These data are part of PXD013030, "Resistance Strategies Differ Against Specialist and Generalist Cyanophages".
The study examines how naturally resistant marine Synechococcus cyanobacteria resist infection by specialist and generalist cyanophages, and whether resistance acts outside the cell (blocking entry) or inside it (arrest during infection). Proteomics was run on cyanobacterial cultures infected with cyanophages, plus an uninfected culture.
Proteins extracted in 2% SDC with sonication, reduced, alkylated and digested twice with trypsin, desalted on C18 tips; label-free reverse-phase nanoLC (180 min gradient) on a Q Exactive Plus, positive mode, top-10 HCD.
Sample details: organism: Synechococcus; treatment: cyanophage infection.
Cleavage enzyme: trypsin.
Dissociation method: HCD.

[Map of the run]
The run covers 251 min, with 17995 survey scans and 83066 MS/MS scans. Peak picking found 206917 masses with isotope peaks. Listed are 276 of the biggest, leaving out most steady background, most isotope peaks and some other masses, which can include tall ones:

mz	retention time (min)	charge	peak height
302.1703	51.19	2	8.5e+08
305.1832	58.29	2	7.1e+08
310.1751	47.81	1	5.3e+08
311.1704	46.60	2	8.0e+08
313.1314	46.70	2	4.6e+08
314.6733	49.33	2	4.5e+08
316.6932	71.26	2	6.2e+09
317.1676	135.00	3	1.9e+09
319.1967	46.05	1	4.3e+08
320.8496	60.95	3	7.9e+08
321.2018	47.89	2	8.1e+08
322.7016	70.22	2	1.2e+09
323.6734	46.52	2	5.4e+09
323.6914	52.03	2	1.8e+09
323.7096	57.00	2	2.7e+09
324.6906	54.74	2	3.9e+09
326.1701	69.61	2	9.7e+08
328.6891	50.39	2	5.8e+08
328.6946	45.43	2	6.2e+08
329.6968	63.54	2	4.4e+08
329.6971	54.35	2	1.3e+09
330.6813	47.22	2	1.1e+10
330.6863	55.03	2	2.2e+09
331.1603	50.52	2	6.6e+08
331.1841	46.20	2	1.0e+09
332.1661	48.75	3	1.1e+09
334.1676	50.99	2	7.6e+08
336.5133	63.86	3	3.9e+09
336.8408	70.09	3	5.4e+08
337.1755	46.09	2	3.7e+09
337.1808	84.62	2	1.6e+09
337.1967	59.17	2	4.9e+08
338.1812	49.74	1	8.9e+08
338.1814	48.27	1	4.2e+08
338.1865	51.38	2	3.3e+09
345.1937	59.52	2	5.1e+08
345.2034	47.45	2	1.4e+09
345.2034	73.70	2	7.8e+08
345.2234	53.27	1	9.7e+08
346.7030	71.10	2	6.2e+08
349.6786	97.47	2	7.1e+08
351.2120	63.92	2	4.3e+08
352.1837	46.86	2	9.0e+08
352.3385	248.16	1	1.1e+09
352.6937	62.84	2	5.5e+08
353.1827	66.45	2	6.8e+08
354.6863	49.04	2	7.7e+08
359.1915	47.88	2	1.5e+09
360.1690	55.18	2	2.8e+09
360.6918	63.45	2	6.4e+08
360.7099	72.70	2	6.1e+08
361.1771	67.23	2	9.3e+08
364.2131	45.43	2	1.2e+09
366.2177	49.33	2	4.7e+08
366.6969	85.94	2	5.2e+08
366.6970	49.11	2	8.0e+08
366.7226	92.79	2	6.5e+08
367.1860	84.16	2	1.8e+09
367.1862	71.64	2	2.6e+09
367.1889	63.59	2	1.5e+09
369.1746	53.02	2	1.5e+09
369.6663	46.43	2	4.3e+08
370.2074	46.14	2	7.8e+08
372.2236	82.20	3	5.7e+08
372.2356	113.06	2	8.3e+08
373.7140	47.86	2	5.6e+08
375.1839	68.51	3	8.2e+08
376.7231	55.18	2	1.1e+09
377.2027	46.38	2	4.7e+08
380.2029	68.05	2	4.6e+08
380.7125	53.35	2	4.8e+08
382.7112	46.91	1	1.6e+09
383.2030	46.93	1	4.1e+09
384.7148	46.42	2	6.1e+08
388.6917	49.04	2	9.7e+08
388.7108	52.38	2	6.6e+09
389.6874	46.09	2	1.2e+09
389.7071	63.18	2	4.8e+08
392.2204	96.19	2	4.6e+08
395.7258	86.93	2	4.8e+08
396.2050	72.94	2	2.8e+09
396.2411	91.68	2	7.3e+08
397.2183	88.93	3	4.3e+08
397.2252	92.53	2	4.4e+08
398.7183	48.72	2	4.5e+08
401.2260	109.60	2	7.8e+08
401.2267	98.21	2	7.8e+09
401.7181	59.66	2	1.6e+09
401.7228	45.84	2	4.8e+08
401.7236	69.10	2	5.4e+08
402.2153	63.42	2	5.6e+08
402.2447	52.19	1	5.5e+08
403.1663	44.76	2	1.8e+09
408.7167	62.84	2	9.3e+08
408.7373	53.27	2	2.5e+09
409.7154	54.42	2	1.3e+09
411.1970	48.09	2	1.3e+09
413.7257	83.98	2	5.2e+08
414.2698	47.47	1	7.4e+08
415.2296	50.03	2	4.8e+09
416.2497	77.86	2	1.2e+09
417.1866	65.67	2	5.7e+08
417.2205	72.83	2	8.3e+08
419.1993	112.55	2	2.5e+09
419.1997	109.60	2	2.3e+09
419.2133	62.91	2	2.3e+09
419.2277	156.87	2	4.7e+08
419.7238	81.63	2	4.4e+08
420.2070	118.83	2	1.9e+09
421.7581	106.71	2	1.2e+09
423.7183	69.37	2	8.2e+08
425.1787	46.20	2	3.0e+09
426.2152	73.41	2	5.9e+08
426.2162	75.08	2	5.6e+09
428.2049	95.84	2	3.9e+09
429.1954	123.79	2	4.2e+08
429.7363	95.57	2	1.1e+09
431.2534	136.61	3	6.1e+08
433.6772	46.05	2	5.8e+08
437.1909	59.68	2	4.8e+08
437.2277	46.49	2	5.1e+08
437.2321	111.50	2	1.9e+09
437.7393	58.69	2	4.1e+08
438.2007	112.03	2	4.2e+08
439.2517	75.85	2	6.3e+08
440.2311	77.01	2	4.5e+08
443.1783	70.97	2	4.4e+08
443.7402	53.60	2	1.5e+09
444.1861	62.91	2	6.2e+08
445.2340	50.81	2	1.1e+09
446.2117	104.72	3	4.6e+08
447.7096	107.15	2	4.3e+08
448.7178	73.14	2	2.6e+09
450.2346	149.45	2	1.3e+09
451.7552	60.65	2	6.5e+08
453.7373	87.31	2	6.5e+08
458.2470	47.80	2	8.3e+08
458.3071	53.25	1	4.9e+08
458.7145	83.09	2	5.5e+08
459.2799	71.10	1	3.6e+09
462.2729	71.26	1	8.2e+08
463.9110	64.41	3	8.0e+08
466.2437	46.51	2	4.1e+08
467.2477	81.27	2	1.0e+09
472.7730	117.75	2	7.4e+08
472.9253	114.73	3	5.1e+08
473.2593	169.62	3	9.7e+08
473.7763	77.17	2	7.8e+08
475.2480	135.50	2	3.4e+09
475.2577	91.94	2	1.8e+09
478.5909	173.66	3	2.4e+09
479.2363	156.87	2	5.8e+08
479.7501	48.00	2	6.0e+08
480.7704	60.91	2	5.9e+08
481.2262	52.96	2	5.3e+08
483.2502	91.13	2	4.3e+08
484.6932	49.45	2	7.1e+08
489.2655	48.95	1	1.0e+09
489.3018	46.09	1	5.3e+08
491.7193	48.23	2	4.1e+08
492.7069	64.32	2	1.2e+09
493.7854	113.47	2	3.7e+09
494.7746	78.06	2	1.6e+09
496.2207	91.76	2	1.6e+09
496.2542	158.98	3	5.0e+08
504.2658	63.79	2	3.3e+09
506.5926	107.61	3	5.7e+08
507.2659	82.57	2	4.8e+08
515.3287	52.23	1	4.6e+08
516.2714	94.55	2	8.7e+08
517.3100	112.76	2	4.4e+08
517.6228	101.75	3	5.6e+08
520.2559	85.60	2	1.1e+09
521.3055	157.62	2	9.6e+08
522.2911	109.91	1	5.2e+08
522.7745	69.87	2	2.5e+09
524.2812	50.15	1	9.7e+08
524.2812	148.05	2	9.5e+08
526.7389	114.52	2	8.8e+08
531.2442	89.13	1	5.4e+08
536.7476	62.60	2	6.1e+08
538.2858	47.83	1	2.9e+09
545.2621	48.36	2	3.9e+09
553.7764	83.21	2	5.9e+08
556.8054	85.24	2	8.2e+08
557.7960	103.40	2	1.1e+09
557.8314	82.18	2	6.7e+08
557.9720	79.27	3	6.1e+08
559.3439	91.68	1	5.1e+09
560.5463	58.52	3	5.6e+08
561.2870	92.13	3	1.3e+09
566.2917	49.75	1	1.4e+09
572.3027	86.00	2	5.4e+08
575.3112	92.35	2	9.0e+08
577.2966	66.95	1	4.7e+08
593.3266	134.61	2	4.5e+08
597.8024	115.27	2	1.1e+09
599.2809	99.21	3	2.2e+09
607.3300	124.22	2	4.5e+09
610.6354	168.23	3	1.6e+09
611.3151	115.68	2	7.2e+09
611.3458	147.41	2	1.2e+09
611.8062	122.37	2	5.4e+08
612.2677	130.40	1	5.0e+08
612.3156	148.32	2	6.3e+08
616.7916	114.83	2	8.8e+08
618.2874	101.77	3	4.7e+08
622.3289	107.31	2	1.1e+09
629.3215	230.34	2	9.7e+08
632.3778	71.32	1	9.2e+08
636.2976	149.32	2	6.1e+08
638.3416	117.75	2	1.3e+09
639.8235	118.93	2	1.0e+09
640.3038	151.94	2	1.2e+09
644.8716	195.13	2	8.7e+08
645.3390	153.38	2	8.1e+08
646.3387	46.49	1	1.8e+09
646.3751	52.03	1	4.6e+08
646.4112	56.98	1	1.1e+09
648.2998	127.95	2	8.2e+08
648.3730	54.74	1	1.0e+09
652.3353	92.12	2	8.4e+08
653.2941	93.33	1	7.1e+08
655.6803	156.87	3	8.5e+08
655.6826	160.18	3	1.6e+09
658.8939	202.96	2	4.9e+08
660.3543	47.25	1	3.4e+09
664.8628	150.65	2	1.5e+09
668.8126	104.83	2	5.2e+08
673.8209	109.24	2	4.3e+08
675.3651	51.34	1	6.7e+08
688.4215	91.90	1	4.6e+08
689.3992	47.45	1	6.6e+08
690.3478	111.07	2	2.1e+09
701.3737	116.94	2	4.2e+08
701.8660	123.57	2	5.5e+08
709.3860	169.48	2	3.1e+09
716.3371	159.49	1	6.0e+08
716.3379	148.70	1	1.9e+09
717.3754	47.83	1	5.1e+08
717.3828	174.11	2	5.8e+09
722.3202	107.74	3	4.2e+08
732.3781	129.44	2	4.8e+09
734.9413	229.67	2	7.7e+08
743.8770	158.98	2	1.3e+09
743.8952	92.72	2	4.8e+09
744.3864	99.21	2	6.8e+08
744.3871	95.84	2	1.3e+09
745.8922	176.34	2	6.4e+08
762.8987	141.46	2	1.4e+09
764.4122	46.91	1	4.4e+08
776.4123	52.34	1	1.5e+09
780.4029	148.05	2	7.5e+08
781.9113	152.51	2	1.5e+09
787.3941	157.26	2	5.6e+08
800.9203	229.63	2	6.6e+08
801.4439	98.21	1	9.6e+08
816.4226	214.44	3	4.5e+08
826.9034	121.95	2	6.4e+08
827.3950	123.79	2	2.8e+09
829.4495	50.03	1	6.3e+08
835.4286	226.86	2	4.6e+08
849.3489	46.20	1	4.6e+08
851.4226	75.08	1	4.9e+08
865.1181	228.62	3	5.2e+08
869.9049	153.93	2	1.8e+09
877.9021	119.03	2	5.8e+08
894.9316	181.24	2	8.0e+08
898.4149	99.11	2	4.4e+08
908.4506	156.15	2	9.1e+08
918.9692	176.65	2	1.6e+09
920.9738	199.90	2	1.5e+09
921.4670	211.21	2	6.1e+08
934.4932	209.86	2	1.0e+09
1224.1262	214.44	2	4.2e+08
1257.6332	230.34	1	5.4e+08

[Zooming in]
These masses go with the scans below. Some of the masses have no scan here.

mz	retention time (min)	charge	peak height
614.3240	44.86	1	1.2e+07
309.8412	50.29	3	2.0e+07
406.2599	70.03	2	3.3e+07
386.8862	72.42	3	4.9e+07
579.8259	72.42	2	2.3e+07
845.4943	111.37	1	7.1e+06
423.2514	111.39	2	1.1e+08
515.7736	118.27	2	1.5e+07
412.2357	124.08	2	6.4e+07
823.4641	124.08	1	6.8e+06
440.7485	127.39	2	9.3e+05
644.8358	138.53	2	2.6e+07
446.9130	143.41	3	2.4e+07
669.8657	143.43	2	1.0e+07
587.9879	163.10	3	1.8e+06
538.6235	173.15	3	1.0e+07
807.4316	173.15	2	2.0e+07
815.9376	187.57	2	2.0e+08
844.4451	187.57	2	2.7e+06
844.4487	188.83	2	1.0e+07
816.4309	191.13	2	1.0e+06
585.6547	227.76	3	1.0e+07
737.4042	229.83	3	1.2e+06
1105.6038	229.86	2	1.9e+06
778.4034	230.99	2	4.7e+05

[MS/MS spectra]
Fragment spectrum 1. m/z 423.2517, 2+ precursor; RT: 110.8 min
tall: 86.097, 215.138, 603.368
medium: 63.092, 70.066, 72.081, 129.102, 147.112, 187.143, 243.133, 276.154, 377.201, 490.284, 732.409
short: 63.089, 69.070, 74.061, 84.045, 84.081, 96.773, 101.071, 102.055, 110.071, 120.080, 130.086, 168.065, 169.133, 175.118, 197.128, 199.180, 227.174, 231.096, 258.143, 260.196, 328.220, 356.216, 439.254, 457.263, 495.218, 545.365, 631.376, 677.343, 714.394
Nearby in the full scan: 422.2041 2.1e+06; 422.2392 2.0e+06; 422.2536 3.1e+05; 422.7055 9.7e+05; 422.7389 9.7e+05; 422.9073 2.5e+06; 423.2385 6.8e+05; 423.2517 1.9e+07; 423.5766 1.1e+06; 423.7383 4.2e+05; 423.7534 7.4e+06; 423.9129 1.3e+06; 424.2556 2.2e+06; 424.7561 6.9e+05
Proposed peptide: IELITEK
Posterior probability: 98%
Explained peaks: y1 = 147.112, y2 = 276.154, y3 = 377.201, y4 = 490.284, y5 = 603.368, y6 = 732.409, b2 = 243.133, b3 = 356.216, y1-18 = 129.102, y1-17 = 130.086, y2-18 = 258.143, y6-18 = 714.394, a2 = 215.138, a3 = 328.220, LI-28 internal = 199.180, LI internal = 227.174, TE internal = 231.096, ELIT internal = 457.263, imm(T) = 74.061, imm(E-18) = 84.045, imm(K-17) = 84.081, imm(L/I) = 86.097, imm(E) = 102.055

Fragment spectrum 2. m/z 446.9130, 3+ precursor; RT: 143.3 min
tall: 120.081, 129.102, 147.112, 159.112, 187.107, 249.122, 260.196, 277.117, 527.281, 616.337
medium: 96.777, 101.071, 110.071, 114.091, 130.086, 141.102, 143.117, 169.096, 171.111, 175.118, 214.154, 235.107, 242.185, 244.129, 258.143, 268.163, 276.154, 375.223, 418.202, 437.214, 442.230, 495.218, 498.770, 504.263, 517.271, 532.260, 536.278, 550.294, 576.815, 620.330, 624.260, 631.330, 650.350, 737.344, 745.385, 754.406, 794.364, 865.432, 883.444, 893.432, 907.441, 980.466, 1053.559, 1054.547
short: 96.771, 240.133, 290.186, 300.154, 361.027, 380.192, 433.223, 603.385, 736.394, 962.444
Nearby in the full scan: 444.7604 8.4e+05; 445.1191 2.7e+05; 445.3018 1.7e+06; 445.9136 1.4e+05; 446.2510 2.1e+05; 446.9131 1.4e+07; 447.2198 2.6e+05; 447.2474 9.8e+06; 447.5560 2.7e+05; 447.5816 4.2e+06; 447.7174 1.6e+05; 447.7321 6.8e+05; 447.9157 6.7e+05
Proposed peptide: VSVGLEHIEDIK
Posterior probability: 99%
Explained peaks: y1 = 147.112, y2 = 260.196, y3 = 375.223, y4 = 504.263, y6 = 754.406, y7 = 883.444, y7^2+ = 442.230, y8^2+ = 498.770, y9 = 1053.559, y9^2+ = 527.281, y10^2+ = 576.815, y11^2+ = 620.330, b2 = 187.107, y1-18 = 129.102, y1-17 = 130.086, y2-18 = 242.185, y6-18 = 736.394, y7-18 = 865.432, y7-18^2+ = 433.223, b2-18 = 169.096, b3-18 = 268.163, a2 = 159.112, GL-28 internal = 143.117, GL internal = 171.111, SVG internal = 244.129, GLE internal = 300.154, LEH internal = 380.192, GLEH internal = 437.214, HIED internal = 495.218, imm(H) = 110.071

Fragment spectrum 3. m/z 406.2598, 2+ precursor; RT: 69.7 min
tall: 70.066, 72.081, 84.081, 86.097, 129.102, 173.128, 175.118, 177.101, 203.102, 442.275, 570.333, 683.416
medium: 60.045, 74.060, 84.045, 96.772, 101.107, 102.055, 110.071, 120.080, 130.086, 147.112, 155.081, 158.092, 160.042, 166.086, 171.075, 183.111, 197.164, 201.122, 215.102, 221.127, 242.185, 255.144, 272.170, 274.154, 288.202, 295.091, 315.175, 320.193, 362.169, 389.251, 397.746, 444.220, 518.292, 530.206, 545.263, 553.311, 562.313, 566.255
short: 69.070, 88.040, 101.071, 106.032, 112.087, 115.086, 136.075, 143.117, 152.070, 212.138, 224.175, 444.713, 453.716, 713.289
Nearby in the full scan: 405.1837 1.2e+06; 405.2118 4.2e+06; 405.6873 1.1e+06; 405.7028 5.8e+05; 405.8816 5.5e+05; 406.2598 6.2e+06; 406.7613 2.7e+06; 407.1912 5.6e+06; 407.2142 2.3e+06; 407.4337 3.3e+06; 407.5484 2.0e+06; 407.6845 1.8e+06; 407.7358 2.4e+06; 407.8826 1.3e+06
Proposed peptide: KIQGLPR
Posterior probability: 99%
Explained peaks: y1 = 175.118, y2 = 272.170, y4 = 442.275, y5 = 570.333, y6 = 683.416, b2 = 242.185, y1-17 = 158.092, y2-17 = 255.144, y5-17 = 553.311, b2-18 = 224.175, a1 = 101.107, p-17^2+ = 397.746, imm(P) = 70.066, imm(Q-17) = 84.045, imm(K-17) = 84.081, imm(L/I) = 86.097, imm(Q) = 101.071, imm(R-17) = 112.087

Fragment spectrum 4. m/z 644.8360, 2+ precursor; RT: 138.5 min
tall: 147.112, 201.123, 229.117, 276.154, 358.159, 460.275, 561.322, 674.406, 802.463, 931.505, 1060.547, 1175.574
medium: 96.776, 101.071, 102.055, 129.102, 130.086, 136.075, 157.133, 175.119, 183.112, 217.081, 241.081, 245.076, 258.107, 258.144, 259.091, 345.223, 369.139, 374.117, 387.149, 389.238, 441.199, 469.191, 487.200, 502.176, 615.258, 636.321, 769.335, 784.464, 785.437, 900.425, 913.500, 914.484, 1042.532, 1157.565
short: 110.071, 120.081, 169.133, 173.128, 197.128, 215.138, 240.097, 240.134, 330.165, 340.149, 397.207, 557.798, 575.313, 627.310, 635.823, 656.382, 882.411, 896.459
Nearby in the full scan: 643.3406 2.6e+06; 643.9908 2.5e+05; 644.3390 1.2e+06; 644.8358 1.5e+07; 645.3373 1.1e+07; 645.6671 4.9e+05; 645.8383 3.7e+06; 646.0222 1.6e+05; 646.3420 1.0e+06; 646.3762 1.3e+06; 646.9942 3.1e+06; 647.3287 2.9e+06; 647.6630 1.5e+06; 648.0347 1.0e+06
Proposed peptide: IN[Deamidated]EEQLTAIEK
Posterior probability: 99%
Explained peaks: y1 = 147.112, y2 = 276.154, y3 = 389.238, y4 = 460.275, y5 = 561.322, y6 = 674.406, y7 = 802.463, y8 = 931.505, y9 = 1060.547, y10 = 1175.574, b2 = 229.117, b3 = 358.159, b4 = 487.200, b5 = 615.258, b8 = 900.425, y1-18 = 129.102, y1-17 = 130.086, y2-18 = 258.144, y7-17 = 785.437, y8-18 = 913.500, y8-17 = 914.484, y9-18 = 1042.532, y10-18 = 1157.565, b3-18 = 340.149, b4-18 = 469.191, b8-18 = 882.411, a2 = 201.123, a3 = 330.165, p-18^2+ = 635.823, p-17^2+ = 636.321, LT-18 internal = 197.128, LT internal = 215.138, N[Deamidated]E-28 internal = 217.081, EQ-18 internal = 240.097, EE-18 internal = 241.081, N[Deamidated]E internal = 245.076, EQ internal = 258.107, EE internal = 259.091, EEQ-18 internal = 369.139, N[Deamidated]EE internal = 374.117, EEQ internal = 387.149, N[Deamidated]EEQ internal = 502.176, imm(Q) = 101.071, imm(E) = 102.055

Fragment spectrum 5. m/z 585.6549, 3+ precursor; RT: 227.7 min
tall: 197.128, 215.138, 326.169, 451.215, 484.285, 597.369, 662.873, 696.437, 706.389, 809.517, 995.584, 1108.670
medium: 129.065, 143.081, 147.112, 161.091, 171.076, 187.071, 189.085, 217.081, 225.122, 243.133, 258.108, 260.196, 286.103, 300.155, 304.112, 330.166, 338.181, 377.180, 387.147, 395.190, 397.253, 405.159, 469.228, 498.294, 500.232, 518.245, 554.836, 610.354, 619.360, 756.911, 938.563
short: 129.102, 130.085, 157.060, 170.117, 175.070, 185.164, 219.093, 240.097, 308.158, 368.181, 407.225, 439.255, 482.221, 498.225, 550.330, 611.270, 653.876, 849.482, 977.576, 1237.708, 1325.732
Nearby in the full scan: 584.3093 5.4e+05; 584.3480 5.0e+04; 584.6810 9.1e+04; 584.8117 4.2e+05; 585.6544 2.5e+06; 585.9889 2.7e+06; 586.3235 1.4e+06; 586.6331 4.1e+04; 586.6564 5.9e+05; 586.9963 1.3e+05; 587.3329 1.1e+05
Proposed peptide: EITSSEIGELVLSHLK
Posterior probability: 99%
Explained peaks: y1 = 147.112, y2 = 260.196, y3 = 397.253, y4 = 484.285, y5 = 597.369, y6 = 696.437, y7 = 809.517, y8 = 938.563, y9 = 995.584, y9^2+ = 498.294, y10 = 1108.670, y10^2+ = 554.836, y11 = 1237.708, y11^2+ = 619.360, y12^2+ = 662.873, y13^2+ = 706.389, y14^2+ = 756.911, b2 = 243.133, b5 = 518.245, y1-18 = 129.102, y1-17 = 130.085, y9-18 = 977.576, y11-18^2+ = 610.354, b2-18 = 225.122, b3-18 = 326.169, b5-18 = 500.232, a2 = 215.138, SS-18 internal = 157.060, TS-28 internal = 161.091, TS-18 internal = 171.076, SS internal = 175.070, GE internal = 187.071, TS internal = 189.085, SE internal = 217.081, SSE-18 internal = 286.103, EIG internal = 300.155, SSE internal = 304.112, SEI internal = 330.166, LSH internal = 338.181, TSSE internal = 405.159

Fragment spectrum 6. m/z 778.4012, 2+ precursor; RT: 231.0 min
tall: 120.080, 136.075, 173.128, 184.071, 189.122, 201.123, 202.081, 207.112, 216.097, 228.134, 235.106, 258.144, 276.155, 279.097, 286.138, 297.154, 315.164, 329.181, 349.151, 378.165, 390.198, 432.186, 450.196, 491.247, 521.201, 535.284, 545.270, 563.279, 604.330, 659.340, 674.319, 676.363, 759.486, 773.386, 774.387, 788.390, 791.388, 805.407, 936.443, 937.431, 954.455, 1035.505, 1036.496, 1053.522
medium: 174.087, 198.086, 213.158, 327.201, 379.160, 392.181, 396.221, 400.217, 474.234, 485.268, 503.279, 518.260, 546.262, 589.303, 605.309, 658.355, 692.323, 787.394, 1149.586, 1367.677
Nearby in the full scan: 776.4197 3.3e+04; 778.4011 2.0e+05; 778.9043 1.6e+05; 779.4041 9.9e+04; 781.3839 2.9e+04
Proposed peptide: AYNTLLDYVINSLG
Posterior probability: 99%
Explained peaks: y2 = 189.122, y3 = 276.155, y4 = 390.198, y5 = 503.279, b2 = 235.106, b3 = 349.151, b4 = 450.196, b5 = 563.279, b6 = 676.363, b7 = 791.388, b8 = 954.455, b9 = 1053.522, b12 = 1367.677, y3-18 = 258.144, y5-18 = 485.268, b4-18 = 432.186, b5-18 = 545.270, b6-18 = 658.355, b6-17 = 659.340, b7-18 = 773.386, b8-18 = 936.443, b8-17 = 937.431, b9-18 = 1035.505, b9-17 = 1036.496, b10-17 = 1149.586, a2 = 207.112, a5 = 535.284, SL-28 internal = 173.128, NS-28 internal = 174.087, NS-18 internal = 184.071, NT-18 internal = 198.086, SL internal = 201.123, NS internal = 202.081, VI internal = 213.158, NT internal = 216.097, IN internal = 228.134, DY internal = 279.097, INS-18 internal = 297.154, INS internal = 315.164, VIN internal = 327.201, NTL internal = 329.181, DYV internal = 378.165, YNT internal = 379.160, LDY internal = 392.181, LDYV internal = 491.247, imm(Y) = 136.075

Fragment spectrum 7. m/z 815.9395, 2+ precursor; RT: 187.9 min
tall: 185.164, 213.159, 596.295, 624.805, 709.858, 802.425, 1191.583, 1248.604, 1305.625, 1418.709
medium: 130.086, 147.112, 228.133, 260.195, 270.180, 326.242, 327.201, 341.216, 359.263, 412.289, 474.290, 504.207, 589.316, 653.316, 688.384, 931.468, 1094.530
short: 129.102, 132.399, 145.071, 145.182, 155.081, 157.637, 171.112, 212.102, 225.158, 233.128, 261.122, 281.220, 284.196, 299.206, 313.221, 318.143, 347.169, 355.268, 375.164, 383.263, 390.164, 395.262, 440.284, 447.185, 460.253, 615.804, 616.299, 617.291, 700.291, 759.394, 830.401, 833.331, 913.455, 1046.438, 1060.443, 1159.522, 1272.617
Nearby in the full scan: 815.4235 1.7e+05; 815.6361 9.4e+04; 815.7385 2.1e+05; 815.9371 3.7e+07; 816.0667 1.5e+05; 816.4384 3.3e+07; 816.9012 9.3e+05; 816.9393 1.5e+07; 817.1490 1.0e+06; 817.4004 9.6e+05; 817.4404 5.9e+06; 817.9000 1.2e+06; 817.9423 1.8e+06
Proposed peptide: IVLGGPYENVDDVLK
Posterior probability: 99%
Explained peaks: y1 = 147.112, y2 = 260.195, y3 = 359.263, y4 = 474.290, y5 = 589.316, y6 = 688.384, y7 = 802.425, y8 = 931.468, y9 = 1094.530, y10 = 1191.583, y10^2+ = 596.295, y11 = 1248.604, y11^2+ = 624.805, y12 = 1305.625, y12^2+ = 653.316, y13 = 1418.709, y13^2+ = 709.858, y14^2+ = 759.394, b2 = 213.159, b3 = 326.242, b4 = 383.263, b5 = 440.284, y1-18 = 129.102, y1-17 = 130.086, y8-18 = 913.455, y11-18^2+ = 615.804, y11-17^2+ = 616.299, a2 = 185.164, a4 = 355.268, a5 = 412.289, GP internal = 155.081, LG internal = 171.112, GGP internal = 212.102, LGG internal = 228.133, PY-28 internal = 233.128, PY internal = 261.122, VLG internal = 270.180, GPY internal = 318.143, VLGG internal = 327.201, GGPY internal = 375.164, PYE internal = 390.164, GPYE internal = 447.185, PYEN internal = 504.207

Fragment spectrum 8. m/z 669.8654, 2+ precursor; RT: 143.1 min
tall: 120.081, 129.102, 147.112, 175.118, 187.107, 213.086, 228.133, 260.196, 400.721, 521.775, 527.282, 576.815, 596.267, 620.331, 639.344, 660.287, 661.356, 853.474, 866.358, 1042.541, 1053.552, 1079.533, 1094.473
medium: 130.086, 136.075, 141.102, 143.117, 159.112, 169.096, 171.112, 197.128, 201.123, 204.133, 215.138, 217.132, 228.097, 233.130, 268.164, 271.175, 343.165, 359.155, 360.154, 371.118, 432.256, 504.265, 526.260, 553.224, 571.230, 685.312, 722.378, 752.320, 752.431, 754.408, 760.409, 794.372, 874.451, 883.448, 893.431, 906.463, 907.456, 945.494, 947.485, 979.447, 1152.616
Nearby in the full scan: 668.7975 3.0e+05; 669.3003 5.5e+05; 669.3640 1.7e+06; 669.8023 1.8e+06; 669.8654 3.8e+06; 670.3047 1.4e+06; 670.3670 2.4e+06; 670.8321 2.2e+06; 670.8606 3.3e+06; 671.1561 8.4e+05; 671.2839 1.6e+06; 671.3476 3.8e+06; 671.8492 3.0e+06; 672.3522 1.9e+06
Same neutral mass as scan 2, at another charge and at about the same time. The peaks in common include scan 2's y2, y4, y6, y7, y9, y9^2+, y10^2+ and y11^2+.
Proposed peptide: VSVGLEHIEDIK
Posterior probability: 99%
Explained peaks: y1 = 147.112, y2 = 260.196, y4 = 504.265, y6 = 754.408, y7 = 883.448, y9 = 1053.552, y9^2+ = 527.282, y10 = 1152.616, y10^2+ = 576.815, y11^2+ = 620.331, b2 = 187.107, b7 = 722.378, b10 = 1079.533, y1-18 = 129.102, y1-17 = 130.086, b2-18 = 169.096, b3-18 = 268.164, a2 = 159.112, p-17^2+ = 661.356

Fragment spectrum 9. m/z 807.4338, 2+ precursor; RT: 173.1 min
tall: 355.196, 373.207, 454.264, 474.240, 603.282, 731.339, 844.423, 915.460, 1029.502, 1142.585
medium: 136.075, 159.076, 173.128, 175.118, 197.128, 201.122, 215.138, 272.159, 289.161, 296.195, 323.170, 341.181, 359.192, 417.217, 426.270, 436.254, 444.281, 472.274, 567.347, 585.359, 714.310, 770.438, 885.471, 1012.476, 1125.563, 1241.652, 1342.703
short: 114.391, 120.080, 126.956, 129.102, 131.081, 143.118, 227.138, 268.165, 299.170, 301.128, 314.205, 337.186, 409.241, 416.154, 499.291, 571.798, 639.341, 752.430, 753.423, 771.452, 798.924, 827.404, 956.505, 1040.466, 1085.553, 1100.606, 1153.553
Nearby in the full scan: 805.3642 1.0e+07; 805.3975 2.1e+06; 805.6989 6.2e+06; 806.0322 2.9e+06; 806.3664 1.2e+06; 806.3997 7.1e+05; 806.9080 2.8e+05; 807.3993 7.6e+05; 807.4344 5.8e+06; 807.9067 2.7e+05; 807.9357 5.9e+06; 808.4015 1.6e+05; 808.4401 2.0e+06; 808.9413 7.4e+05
Proposed peptide: SAITVINALQEGQNR
Posterior probability: 99%
Explained peaks: y1 = 175.118, y2 = 289.161, y3 = 417.217, y4 = 474.240, y5 = 603.282, y6 = 731.339, y7 = 844.423, y8 = 915.460, y9 = 1029.502, y10 = 1142.585, y10^2+ = 571.798, y11 = 1241.652, y12 = 1342.703, b2 = 159.076, b3 = 272.159, b4 = 373.207, b5 = 472.274, b6 = 585.359, b8 = 770.438, y6-17 = 714.310, y7-17 = 827.404, y9-17 = 1012.476, y10-17 = 1125.563, b4-18 = 355.196, b5-18 = 454.264, b6-18 = 567.347, b8-18 = 752.430, a2 = 131.081, a5 = 444.281, p-17^2+ = 798.924, TV-28 internal = 173.128, IT-18 internal = 197.128, TV internal = 201.122, IT internal = 215.138, ITV-18 internal = 296.195, INA internal = 299.170, ITV internal = 314.205

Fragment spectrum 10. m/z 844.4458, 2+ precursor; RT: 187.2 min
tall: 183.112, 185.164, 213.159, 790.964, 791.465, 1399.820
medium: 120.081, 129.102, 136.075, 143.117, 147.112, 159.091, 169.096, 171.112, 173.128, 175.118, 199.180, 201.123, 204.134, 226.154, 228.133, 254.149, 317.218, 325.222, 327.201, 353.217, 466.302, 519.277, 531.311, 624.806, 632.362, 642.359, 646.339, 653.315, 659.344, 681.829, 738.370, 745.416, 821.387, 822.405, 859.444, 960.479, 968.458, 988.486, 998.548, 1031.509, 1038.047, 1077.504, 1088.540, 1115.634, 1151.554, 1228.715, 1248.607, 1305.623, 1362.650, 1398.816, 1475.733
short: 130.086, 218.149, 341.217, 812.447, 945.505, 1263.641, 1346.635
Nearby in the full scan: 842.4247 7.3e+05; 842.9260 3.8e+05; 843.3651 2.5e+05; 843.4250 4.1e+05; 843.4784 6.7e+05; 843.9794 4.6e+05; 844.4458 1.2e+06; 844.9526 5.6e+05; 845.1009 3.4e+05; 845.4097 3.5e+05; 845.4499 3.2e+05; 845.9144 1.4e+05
Proposed peptide: IVLGGPYENVDD[Carbamidomethyl]VLK
Posterior probability: 35%
Next best: IVLGGPYENVDDVLK[Carbamidomethyl] (20%)
These differ only in where the modification sits.
Explained peaks, taking the likeliest candidate: y1 = 147.112, y4 = 531.311, y5 = 646.339, y7 = 859.444, y8 = 988.486, y9 = 1151.554, y10 = 1248.607, y10^2+ = 624.806, y11 = 1305.623, y11^2+ = 653.315, y12 = 1362.650, y12^2+ = 681.829, y13 = 1475.733, y13^2+ = 738.370, b2 = 213.159, y1-18 = 129.102, y1-17 = 130.086, a2 = 185.164, LGG internal = 228.133, VLGG internal = 327.201, imm(Y) = 136.075

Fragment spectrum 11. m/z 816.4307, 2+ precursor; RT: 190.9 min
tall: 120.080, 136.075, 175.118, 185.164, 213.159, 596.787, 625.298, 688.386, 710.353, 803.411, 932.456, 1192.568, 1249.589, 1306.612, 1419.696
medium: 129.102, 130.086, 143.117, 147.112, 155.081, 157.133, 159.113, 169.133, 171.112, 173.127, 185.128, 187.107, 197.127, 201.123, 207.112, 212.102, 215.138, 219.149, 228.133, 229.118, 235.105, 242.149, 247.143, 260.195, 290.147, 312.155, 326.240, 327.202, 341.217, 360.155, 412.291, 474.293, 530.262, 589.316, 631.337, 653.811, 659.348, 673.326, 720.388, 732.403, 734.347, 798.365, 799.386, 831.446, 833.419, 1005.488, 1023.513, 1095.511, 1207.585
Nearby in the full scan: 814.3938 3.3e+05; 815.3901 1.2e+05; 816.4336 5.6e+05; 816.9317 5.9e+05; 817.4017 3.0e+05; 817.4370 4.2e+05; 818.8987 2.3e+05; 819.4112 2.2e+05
Compared with scan 7, the neutral mass is about 0.98 Da heavier. Shared peaks include that scan's b2, b3, y1, y2, y4, y5 and y6. Shifted by that mass, divided by the ion's charge: scan 7's y7 to 803.411, y8 to 932.456, y9 to 1095.511, y10 to 1192.568, y10^2+ to 596.787.
Proposed peptide: IVLGGPYEN[Deamidated]VDDVLK
Posterior probability: 99%
Explained peaks: y1 = 147.112, y2 = 260.195, y4 = 474.293, y5 = 589.316, y6 = 688.386, y7 = 803.411, y8 = 932.456, y9 = 1095.511, y10 = 1192.568, y10^2+ = 596.787, y11 = 1249.589, y11^2+ = 625.298, y12 = 1306.612, y12^2+ = 653.811, y13 = 1419.696, y13^2+ = 710.353, b2 = 213.159, b3 = 326.240, y1-18 = 129.102, y1-17 = 130.086, a2 = 185.164, LG-28 internal = 143.117, GP internal = 155.081, LG internal = 171.112, GGP internal = 212.102, LGG internal = 228.133, VLGG internal = 327.202, imm(Y) = 136.075

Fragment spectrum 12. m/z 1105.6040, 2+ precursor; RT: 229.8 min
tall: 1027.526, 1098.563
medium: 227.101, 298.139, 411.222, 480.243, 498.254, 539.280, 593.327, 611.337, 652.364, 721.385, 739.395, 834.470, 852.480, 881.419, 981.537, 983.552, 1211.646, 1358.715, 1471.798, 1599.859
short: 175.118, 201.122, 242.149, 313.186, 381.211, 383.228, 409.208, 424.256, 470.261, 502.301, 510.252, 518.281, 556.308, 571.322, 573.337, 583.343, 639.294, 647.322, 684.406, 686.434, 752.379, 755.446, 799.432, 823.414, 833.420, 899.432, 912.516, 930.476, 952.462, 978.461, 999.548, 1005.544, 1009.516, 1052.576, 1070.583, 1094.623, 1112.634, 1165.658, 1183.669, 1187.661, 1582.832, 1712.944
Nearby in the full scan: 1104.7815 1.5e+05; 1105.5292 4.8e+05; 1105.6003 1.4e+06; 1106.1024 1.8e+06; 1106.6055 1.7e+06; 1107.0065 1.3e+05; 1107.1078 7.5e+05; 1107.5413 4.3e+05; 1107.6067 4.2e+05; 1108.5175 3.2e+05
Proposed peptide: SLPEAIQIFLAPPSVEELEK
Posterior probability: 99%
Explained peaks: y4 = 518.281, y5 = 647.322, y7 = 833.420, y8 = 930.476, y9 = 1027.526, y10 = 1098.563, y11 = 1211.646, y12 = 1358.715, y13 = 1471.798, y14 = 1599.859, y15 = 1712.944, y18^2+ = 1005.544, b2 = 201.122, b5 = 498.254, b6 = 611.337, b7 = 739.395, b8 = 852.480, b9 = 999.548, b10 = 1112.634, b11 = 1183.669, y9-18 = 1009.516, y14-17 = 1582.832, b4-18 = 409.208, b5-18 = 480.243, b6-18 = 593.327, b7-18 = 721.385, b8-18 = 834.470, b9-18 = 981.537, b10-18 = 1094.623, b11-18 = 1165.658, a5 = 470.261, a6 = 583.343, PE internal = 227.101, IQ internal = 242.149, PEA internal = 298.139, AIQ internal = 313.186, PPSV internal = 381.211, LPEA internal = 411.222, IQIF internal = 502.301, PPSVE internal = 510.252, PEAIQ internal = 539.280, PPSVEE internal = 639.294, PEAIQI internal = 652.364

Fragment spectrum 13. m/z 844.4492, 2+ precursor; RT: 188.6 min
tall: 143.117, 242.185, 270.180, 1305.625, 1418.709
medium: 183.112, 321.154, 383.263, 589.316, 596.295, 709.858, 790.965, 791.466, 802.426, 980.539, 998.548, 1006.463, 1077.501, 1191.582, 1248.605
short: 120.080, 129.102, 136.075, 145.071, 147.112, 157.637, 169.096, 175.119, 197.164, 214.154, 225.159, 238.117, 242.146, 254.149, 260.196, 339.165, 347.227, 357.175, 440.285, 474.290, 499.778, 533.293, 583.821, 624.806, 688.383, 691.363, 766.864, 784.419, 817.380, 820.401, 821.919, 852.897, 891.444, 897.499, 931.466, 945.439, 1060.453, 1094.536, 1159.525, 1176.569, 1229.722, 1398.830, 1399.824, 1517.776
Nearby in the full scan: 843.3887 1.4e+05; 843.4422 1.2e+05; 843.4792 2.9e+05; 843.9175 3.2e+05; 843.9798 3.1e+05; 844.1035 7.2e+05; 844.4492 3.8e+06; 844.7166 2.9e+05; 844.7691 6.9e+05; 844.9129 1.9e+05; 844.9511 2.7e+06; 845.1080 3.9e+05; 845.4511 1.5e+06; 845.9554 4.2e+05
Relative to scan 7, the neutral mass is about 57.02 Da heavier. Recurring here: scan 7's y9, y10, y10^2+, y11, y11^2+, y12, y13 and y13^2+. Moved by the same mass: that scan's b2 to 270.180, b3 to 383.263, b4 to 440.285.
Proposed peptide: [Carbamidomethyl]-IVLGGPYENVDDVLK
Posterior probability: 80%
Explained peaks: y1 = 147.112, y2 = 260.196, y4 = 474.290, y5 = 589.316, y6 = 688.383, y7 = 802.426, y8 = 931.466, y9 = 1094.536, y10 = 1191.582, y10^2+ = 596.295, y11 = 1248.605, y11^2+ = 624.806, y12 = 1305.625, y13 = 1418.709, y13^2+ = 709.858, y14 = 1517.776, b2 = 270.180, b3 = 383.263, b4 = 440.285, y1-18 = 129.102, y7-18 = 784.419, y9-17 = 1077.501, a1 = 143.117, a2 = 242.185, imm(Y) = 136.075

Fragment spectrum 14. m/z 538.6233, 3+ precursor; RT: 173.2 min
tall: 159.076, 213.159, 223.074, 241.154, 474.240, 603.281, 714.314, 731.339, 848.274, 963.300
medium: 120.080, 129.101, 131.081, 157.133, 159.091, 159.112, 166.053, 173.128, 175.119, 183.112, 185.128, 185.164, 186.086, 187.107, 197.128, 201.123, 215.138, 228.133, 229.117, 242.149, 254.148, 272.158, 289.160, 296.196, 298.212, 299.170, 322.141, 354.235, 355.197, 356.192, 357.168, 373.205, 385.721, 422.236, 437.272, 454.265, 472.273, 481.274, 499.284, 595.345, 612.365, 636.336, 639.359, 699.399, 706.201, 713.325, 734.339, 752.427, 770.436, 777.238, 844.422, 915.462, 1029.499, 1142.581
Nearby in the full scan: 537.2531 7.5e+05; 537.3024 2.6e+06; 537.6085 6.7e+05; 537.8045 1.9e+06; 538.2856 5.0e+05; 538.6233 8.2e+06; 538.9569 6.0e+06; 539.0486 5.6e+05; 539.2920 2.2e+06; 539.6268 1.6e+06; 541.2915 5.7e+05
The same neutral mass as scan 9, at another charge and at about the same time. Recurring here: that scan's y2, y4, y5, y6, y7, y8, y9 and y10.
Proposed peptide: SAITVINALQEGQNR
Posterior probability: 99%
Explained peaks: y1 = 175.119, y2 = 289.160, y4 = 474.240, y5 = 603.281, y6 = 731.339, y7 = 844.422, y8 = 915.462, y9 = 1029.499, y10 = 1142.581, b2 = 159.076, b3 = 272.158, b4 = 373.205, b5 = 472.273, b7 = 699.399, b8 = 770.436, y6-18 = 713.325, y6-17 = 714.314, y6-18^2+ = 357.168, b3-18 = 254.148, b4-18 = 355.197, b5-18 = 454.265, b8-18 = 752.427, a2 = 131.081, AI-28 internal = 157.133, TV-28 internal = 173.128, TV-18 internal = 183.112, AI internal = 185.128, VI-28 internal = 185.164, NA internal = 186.086, IT-18 internal = 197.128, TV internal = 201.123, VI internal = 213.159, IT internal = 215.138, IN internal = 228.133, LQ internal = 242.149, INA internal = 299.170

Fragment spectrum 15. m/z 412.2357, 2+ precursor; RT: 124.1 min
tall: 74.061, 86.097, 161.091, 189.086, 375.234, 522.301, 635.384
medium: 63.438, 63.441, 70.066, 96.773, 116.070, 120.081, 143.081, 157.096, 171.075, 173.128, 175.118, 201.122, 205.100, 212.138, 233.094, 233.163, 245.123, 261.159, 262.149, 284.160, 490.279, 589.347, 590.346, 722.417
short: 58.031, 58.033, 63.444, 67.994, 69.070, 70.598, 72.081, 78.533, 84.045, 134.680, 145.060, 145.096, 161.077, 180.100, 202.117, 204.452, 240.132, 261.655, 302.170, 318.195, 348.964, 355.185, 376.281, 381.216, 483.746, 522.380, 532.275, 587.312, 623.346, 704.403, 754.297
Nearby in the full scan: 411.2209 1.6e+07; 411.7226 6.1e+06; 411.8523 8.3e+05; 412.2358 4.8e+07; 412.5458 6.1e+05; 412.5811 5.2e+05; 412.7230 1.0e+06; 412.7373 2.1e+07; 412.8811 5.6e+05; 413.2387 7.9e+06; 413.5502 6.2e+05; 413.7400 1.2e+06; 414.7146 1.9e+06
Proposed peptide: TSIFLSR
Posterior probability: 95%
Explained peaks: y1 = 175.118, y2 = 262.149, y3 = 375.234, y4 = 522.301, y4^2+ = 261.655, y5 = 635.384, y5^2+ = 318.195, y6 = 722.417, b2 = 189.086, b3 = 302.170, y2-17 = 245.123, y6-18 = 704.403, b2-18 = 171.075, b3-18 = 284.160, a1 = 74.061, a2 = 161.091, SI-28 internal = 173.128, SI internal = 201.122, IF-28 internal = 233.163, IF internal = 261.159, imm(L/I) = 86.097, imm(F) = 120.081

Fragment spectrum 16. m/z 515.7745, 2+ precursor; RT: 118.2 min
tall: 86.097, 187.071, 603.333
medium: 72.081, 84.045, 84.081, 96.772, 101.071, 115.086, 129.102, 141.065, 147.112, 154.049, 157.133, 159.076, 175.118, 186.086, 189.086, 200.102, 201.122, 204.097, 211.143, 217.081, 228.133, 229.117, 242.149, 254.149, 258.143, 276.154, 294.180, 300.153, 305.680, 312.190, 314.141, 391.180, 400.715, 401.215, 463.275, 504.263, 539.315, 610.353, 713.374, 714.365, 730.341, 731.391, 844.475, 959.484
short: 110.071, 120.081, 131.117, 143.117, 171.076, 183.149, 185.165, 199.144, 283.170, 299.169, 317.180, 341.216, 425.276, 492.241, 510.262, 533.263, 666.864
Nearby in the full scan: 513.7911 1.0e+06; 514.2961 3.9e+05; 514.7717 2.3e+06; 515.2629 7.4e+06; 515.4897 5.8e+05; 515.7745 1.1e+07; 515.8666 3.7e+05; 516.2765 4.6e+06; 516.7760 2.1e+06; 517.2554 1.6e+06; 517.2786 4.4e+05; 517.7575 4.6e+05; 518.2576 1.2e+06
Proposed peptide: ADLQVLDEK
Posterior probability: 99%
Explained peaks: y1 = 147.112, y2 = 276.154, y3 = 391.180, y4 = 504.263, y5 = 603.333, y6 = 731.391, y7 = 844.475, b2 = 187.071, b3 = 300.153, y1-18 = 129.102, y2-18 = 258.143, y6-18 = 713.374, y6-17 = 714.365, a2 = 159.076, DL-28 internal = 201.122, QV internal = 228.133, DL internal = 229.117, LQ internal = 242.149, LQV internal = 341.216, imm(V) = 72.081, imm(E-18) = 84.045, imm(K-17) = 84.081, imm(L/I) = 86.097, imm(Q) = 101.071

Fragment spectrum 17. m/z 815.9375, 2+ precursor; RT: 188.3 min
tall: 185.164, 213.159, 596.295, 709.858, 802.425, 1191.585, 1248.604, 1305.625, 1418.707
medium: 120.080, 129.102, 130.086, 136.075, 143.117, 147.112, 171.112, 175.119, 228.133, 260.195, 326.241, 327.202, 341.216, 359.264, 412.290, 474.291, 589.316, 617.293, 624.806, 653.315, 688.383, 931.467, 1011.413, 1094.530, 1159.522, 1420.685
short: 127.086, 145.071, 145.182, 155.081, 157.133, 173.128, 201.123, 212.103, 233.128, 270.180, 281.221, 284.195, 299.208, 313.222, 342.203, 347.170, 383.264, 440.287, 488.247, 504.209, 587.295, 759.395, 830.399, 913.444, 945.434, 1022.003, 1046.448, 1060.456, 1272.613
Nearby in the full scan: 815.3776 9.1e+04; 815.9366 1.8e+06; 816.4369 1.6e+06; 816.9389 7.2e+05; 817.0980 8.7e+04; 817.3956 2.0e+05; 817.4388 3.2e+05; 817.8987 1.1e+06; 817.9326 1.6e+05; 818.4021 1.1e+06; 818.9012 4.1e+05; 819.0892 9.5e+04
The same precursor as scan 7 and at about the same time. The peaks in common include scan 7's y10^2+, y11, y11^2+, y12, y12^2+, y13, y13^2+ and y14^2+.
Proposed peptide: IVLGGPYENVDDVLK
Posterior probability: 99%
Explained peaks: y1 = 147.112, y2 = 260.195, y3 = 359.264, y4 = 474.291, y5 = 589.316, y6 = 688.383, y7 = 802.425, y8 = 931.467, y9 = 1094.530, y10 = 1191.585, y10^2+ = 596.295, y11 = 1248.604, y11^2+ = 624.806, y12 = 1305.625, y12^2+ = 653.315, y13 = 1418.707, y13^2+ = 709.858, y14^2+ = 759.395, b2 = 213.159, b3 = 326.241, b4 = 383.264, b5 = 440.287, b12 = 1272.613, y1-18 = 129.102, y1-17 = 130.086, y10-18^2+ = 587.295, a2 = 185.164, a5 = 412.290, GP-28 internal = 127.086, LG-28 internal = 143.117, GP internal = 155.081, LG internal = 171.112, GGP internal = 212.103, LGG internal = 228.133, VLG internal = 270.180, VLGG internal = 327.202, PYEN internal = 504.209, imm(Y) = 136.075

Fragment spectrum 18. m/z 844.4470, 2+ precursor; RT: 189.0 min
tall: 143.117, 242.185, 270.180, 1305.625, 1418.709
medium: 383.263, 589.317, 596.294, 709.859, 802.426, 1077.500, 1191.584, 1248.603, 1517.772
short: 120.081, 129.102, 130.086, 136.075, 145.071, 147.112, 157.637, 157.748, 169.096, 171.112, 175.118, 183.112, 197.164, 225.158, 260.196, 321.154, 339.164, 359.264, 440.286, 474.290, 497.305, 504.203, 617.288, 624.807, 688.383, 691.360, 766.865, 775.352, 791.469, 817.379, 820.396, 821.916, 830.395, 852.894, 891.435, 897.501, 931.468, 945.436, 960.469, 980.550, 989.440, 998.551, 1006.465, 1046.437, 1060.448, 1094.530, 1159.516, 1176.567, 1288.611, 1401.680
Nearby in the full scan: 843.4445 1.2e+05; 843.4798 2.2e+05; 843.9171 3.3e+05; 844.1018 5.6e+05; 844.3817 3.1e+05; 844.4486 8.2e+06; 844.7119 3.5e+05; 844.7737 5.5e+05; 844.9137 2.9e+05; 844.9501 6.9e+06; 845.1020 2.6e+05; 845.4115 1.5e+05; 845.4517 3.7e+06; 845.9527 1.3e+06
Against scan 7, the neutral mass is about 57.02 Da heavier. Shared peaks include scan 7's y9, y10, y10^2+, y11, y11^2+, y12, y13 and y13^2+. Moved by the same mass: scan 7's b2 to 270.180, b3 to 383.263, b4 to 440.286, b5 to 497.305.
Proposed peptide: [Carbamidomethyl]-IVLGGPYENVDDVLK
Posterior probability: 80%
Explained peaks: y1 = 147.112, y2 = 260.196, y3 = 359.264, y4 = 474.290, y5 = 589.317, y6 = 688.383, y7 = 802.426, y8 = 931.468, y9 = 1094.530, y10 = 1191.584, y10^2+ = 596.294, y11 = 1248.603, y11^2+ = 624.807, y12 = 1305.625, y13 = 1418.709, y13^2+ = 709.859, y14 = 1517.772, b1 = 171.112, b2 = 270.180, b3 = 383.263, b4 = 440.286, b5 = 497.305, y1-18 = 129.102, y1-17 = 130.086, y9-17 = 1077.500, y13-17 = 1401.680, a1 = 143.117, a2 = 242.185, PYEN internal = 504.203, imm(Y) = 136.075

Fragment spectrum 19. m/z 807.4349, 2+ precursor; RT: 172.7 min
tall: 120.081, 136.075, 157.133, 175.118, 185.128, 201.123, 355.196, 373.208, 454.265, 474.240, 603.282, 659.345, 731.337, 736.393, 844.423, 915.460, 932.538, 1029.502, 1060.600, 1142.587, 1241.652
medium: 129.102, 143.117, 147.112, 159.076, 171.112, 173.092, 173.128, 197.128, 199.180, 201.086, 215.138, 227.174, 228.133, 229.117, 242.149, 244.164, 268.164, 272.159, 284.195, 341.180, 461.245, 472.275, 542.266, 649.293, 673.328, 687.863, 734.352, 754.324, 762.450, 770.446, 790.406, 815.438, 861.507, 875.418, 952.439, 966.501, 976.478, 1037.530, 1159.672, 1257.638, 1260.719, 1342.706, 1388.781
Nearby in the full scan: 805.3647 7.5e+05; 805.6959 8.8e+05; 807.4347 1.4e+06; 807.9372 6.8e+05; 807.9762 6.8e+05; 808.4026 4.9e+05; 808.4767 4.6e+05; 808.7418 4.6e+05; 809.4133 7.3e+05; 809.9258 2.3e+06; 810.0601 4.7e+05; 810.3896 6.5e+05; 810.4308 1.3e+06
Same precursor as scan 9 and at about the same time. Recurring here: scan 9's y5, y6, y7, y8, y9, y10, y11 and y12.
Proposed peptide: SAITVINALQEGQNR
Posterior probability: 99%
Explained peaks: y1 = 175.118, y4 = 474.240, y5 = 603.282, y6 = 731.337, y7 = 844.423, y8 = 915.460, y9 = 1029.502, y10 = 1142.587, y11 = 1241.652, y12 = 1342.706, b2 = 159.076, b3 = 272.159, b4 = 373.208, b5 = 472.275, b4-18 = 355.196, b5-18 = 454.265, a3 = 244.164, AI-28 internal = 157.133, TV-28 internal = 173.128, AI internal = 185.128, IT-18 internal = 197.128, TV internal = 201.123, IT internal = 215.138, IN internal = 228.133, LQ internal = 242.149

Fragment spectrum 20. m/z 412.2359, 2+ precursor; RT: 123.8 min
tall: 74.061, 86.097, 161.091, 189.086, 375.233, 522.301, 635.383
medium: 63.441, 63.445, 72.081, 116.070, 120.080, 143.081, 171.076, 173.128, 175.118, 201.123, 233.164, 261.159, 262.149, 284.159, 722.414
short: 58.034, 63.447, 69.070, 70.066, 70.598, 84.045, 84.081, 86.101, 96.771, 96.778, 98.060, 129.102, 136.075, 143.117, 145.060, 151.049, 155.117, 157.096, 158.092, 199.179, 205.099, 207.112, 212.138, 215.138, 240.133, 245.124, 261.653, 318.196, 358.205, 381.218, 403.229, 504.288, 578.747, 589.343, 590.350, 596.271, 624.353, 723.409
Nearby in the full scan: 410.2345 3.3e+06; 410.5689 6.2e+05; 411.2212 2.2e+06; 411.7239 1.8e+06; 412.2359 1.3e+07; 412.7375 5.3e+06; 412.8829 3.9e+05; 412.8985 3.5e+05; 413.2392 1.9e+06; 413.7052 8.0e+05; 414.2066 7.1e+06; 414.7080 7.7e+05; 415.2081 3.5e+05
The same precursor as scan 15 and at about the same time. Shared peaks include that scan's y1, y2, y3, y4, y4^2+, y5, y5^2+ and y6.
Proposed peptide: TSIFLSR
Posterior probability: 95%
Explained peaks: y1 = 175.118, y2 = 262.149, y3 = 375.233, y4 = 522.301, y4^2+ = 261.653, y5 = 635.383, y5^2+ = 318.196, y6 = 722.414, b2 = 189.086, y1-17 = 158.092, y2-17 = 245.124, y3-17 = 358.205, y4-18 = 504.288, b2-18 = 171.076, b3-18 = 284.159, a1 = 74.061, a2 = 161.091, p-18^2+ = 403.229, SI-28 internal = 173.128, SI internal = 201.123, IF-28 internal = 233.164, IF internal = 261.159, imm(L/I) = 86.097, imm(F) = 120.080

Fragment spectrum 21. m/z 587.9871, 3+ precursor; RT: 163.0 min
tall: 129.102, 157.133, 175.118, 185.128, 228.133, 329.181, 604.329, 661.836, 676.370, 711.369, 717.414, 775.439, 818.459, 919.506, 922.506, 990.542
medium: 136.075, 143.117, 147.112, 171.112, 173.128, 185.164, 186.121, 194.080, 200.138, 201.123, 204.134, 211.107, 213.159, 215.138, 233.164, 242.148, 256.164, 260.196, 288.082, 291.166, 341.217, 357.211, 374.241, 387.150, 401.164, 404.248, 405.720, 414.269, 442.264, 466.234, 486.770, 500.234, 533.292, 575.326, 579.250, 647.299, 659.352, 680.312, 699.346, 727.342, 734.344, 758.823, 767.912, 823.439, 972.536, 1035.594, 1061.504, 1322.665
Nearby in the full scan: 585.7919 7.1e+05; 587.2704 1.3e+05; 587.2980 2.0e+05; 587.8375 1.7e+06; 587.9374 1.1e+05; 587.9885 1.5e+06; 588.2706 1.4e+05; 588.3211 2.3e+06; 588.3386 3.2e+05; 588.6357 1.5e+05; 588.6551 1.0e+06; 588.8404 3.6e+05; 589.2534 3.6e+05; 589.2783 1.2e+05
Proposed peptide: VQLVGDDLFVTNTK[Carbamidomethyl]R
Posterior probability: 70%
Explained peaks: y1 = 175.118, y4 = 575.326, y5 = 676.370, y6 = 775.439, y7 = 922.506, y8 = 1035.594, y11 = 1322.665, y11^2+ = 661.836, y12^2+ = 711.369, y13^2+ = 767.912, b2 = 228.133, b3 = 341.217, b2-17 = 211.107, a2 = 200.138, GDD internal = 288.082, VGDD internal = 387.150, GDDL internal = 401.164

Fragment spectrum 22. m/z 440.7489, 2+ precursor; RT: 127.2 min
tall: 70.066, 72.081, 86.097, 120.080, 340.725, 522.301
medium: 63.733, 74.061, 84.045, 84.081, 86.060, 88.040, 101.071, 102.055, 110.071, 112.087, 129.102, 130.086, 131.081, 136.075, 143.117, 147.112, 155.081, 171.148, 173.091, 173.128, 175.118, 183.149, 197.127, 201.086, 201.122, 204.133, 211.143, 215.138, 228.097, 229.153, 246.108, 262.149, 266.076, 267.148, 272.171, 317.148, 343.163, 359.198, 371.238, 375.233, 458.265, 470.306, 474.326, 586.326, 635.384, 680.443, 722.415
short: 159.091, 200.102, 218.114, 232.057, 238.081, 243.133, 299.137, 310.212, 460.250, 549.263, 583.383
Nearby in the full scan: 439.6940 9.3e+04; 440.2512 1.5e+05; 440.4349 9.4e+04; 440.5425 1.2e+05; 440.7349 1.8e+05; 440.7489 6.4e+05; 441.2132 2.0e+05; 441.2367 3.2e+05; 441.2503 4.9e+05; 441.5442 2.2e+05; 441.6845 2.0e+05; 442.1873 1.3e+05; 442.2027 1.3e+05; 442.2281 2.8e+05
Relative to scan 20, this peptide measures about 57.03 Da heavier. The peaks in common include scan 20's y1, y2, y3, y4, y5 and y6. Moved by the same mass: that scan's b2 to 246.108.
Proposed peptide: [Carbamidomethyl]-TSIFLSR
Posterior probability: 85%
Explained peaks: y1 = 175.118, y2 = 262.149, y3 = 375.233, y4 = 522.301, y5 = 635.384, y6 = 722.415, b2 = 246.108, b2-18 = 228.097, a1 = 131.081, a2 = 218.114, imm(T) = 74.061, imm(L/I) = 86.097, imm(R-17) = 112.087, imm(F) = 120.080

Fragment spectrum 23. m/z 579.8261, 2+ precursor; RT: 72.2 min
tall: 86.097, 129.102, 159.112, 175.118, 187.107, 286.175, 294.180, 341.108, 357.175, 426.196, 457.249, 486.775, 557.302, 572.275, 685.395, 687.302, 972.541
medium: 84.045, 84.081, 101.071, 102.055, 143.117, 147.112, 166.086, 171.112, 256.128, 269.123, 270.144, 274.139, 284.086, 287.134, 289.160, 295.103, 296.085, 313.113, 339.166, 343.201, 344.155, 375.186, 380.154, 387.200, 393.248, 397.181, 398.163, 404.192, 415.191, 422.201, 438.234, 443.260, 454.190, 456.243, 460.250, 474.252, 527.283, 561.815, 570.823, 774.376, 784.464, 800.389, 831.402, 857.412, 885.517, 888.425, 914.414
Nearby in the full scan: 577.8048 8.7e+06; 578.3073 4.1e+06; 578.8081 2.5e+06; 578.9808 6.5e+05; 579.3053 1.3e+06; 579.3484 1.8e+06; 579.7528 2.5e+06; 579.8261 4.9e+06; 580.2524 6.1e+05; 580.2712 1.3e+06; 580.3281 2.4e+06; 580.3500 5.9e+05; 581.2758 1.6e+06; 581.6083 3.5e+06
Proposed peptide: SVSTVKPLGDR
Posterior probability: 99%
Explained peaks: y1 = 175.118, y4 = 460.250, y5 = 557.302, y6 = 685.395, y6^2+ = 343.201, y7 = 784.464, y8 = 885.517, y8^2+ = 443.260, y9 = 972.541, y9^2+ = 486.775, b2 = 187.107, b3 = 274.139, b4 = 375.186, b5 = 474.252, b3-18 = 256.128, b4-18 = 357.175, b5-18 = 456.243, a2 = 159.112, p-18^2+ = 570.823, LG-28 internal = 143.117, LG internal = 171.112, imm(K-17) = 84.081, imm(L/I) = 86.097

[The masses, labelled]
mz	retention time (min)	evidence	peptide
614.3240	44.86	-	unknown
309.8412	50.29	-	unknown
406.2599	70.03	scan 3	KIQGLPR
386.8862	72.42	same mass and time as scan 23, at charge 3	SVSTVKPLGDR
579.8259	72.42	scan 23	SVSTVKPLGDR
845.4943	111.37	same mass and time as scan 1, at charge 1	IELITEK
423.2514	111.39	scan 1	IELITEK
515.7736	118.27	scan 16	ADLQVLDEK
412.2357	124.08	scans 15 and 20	TSIFLSR
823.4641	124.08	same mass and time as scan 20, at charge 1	TSIFLSR
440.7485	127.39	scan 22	[Carbamidomethyl]-TSIFLSR
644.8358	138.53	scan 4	IN[Deamidated]EEQLTAIEK
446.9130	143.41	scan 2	VSVGLEHIEDIK
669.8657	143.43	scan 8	VSVGLEHIEDIK
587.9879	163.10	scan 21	VQLVGDDLFVTNTK[Carbamidomethyl]R (uncertain)
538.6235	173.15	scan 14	SAITVINALQEGQNR
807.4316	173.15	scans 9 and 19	SAITVINALQEGQNR
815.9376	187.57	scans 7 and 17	IVLGGPYENVDDVLK
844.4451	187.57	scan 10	IVLGGPYENVDD[Carbamidomethyl]VLK (only a guess)
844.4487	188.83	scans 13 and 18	[Carbamidomethyl]-IVLGGPYENVDDVLK (uncertain)
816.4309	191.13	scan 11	IVLGGPYEN[Deamidated]VDDVLK
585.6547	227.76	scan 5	EITSSEIGELVLSHLK
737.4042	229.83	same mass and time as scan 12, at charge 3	SLPEAIQIFLAPPSVEELEK
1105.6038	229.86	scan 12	SLPEAIQIFLAPPSVEELEK
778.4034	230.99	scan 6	AYNTLLDYVINSLG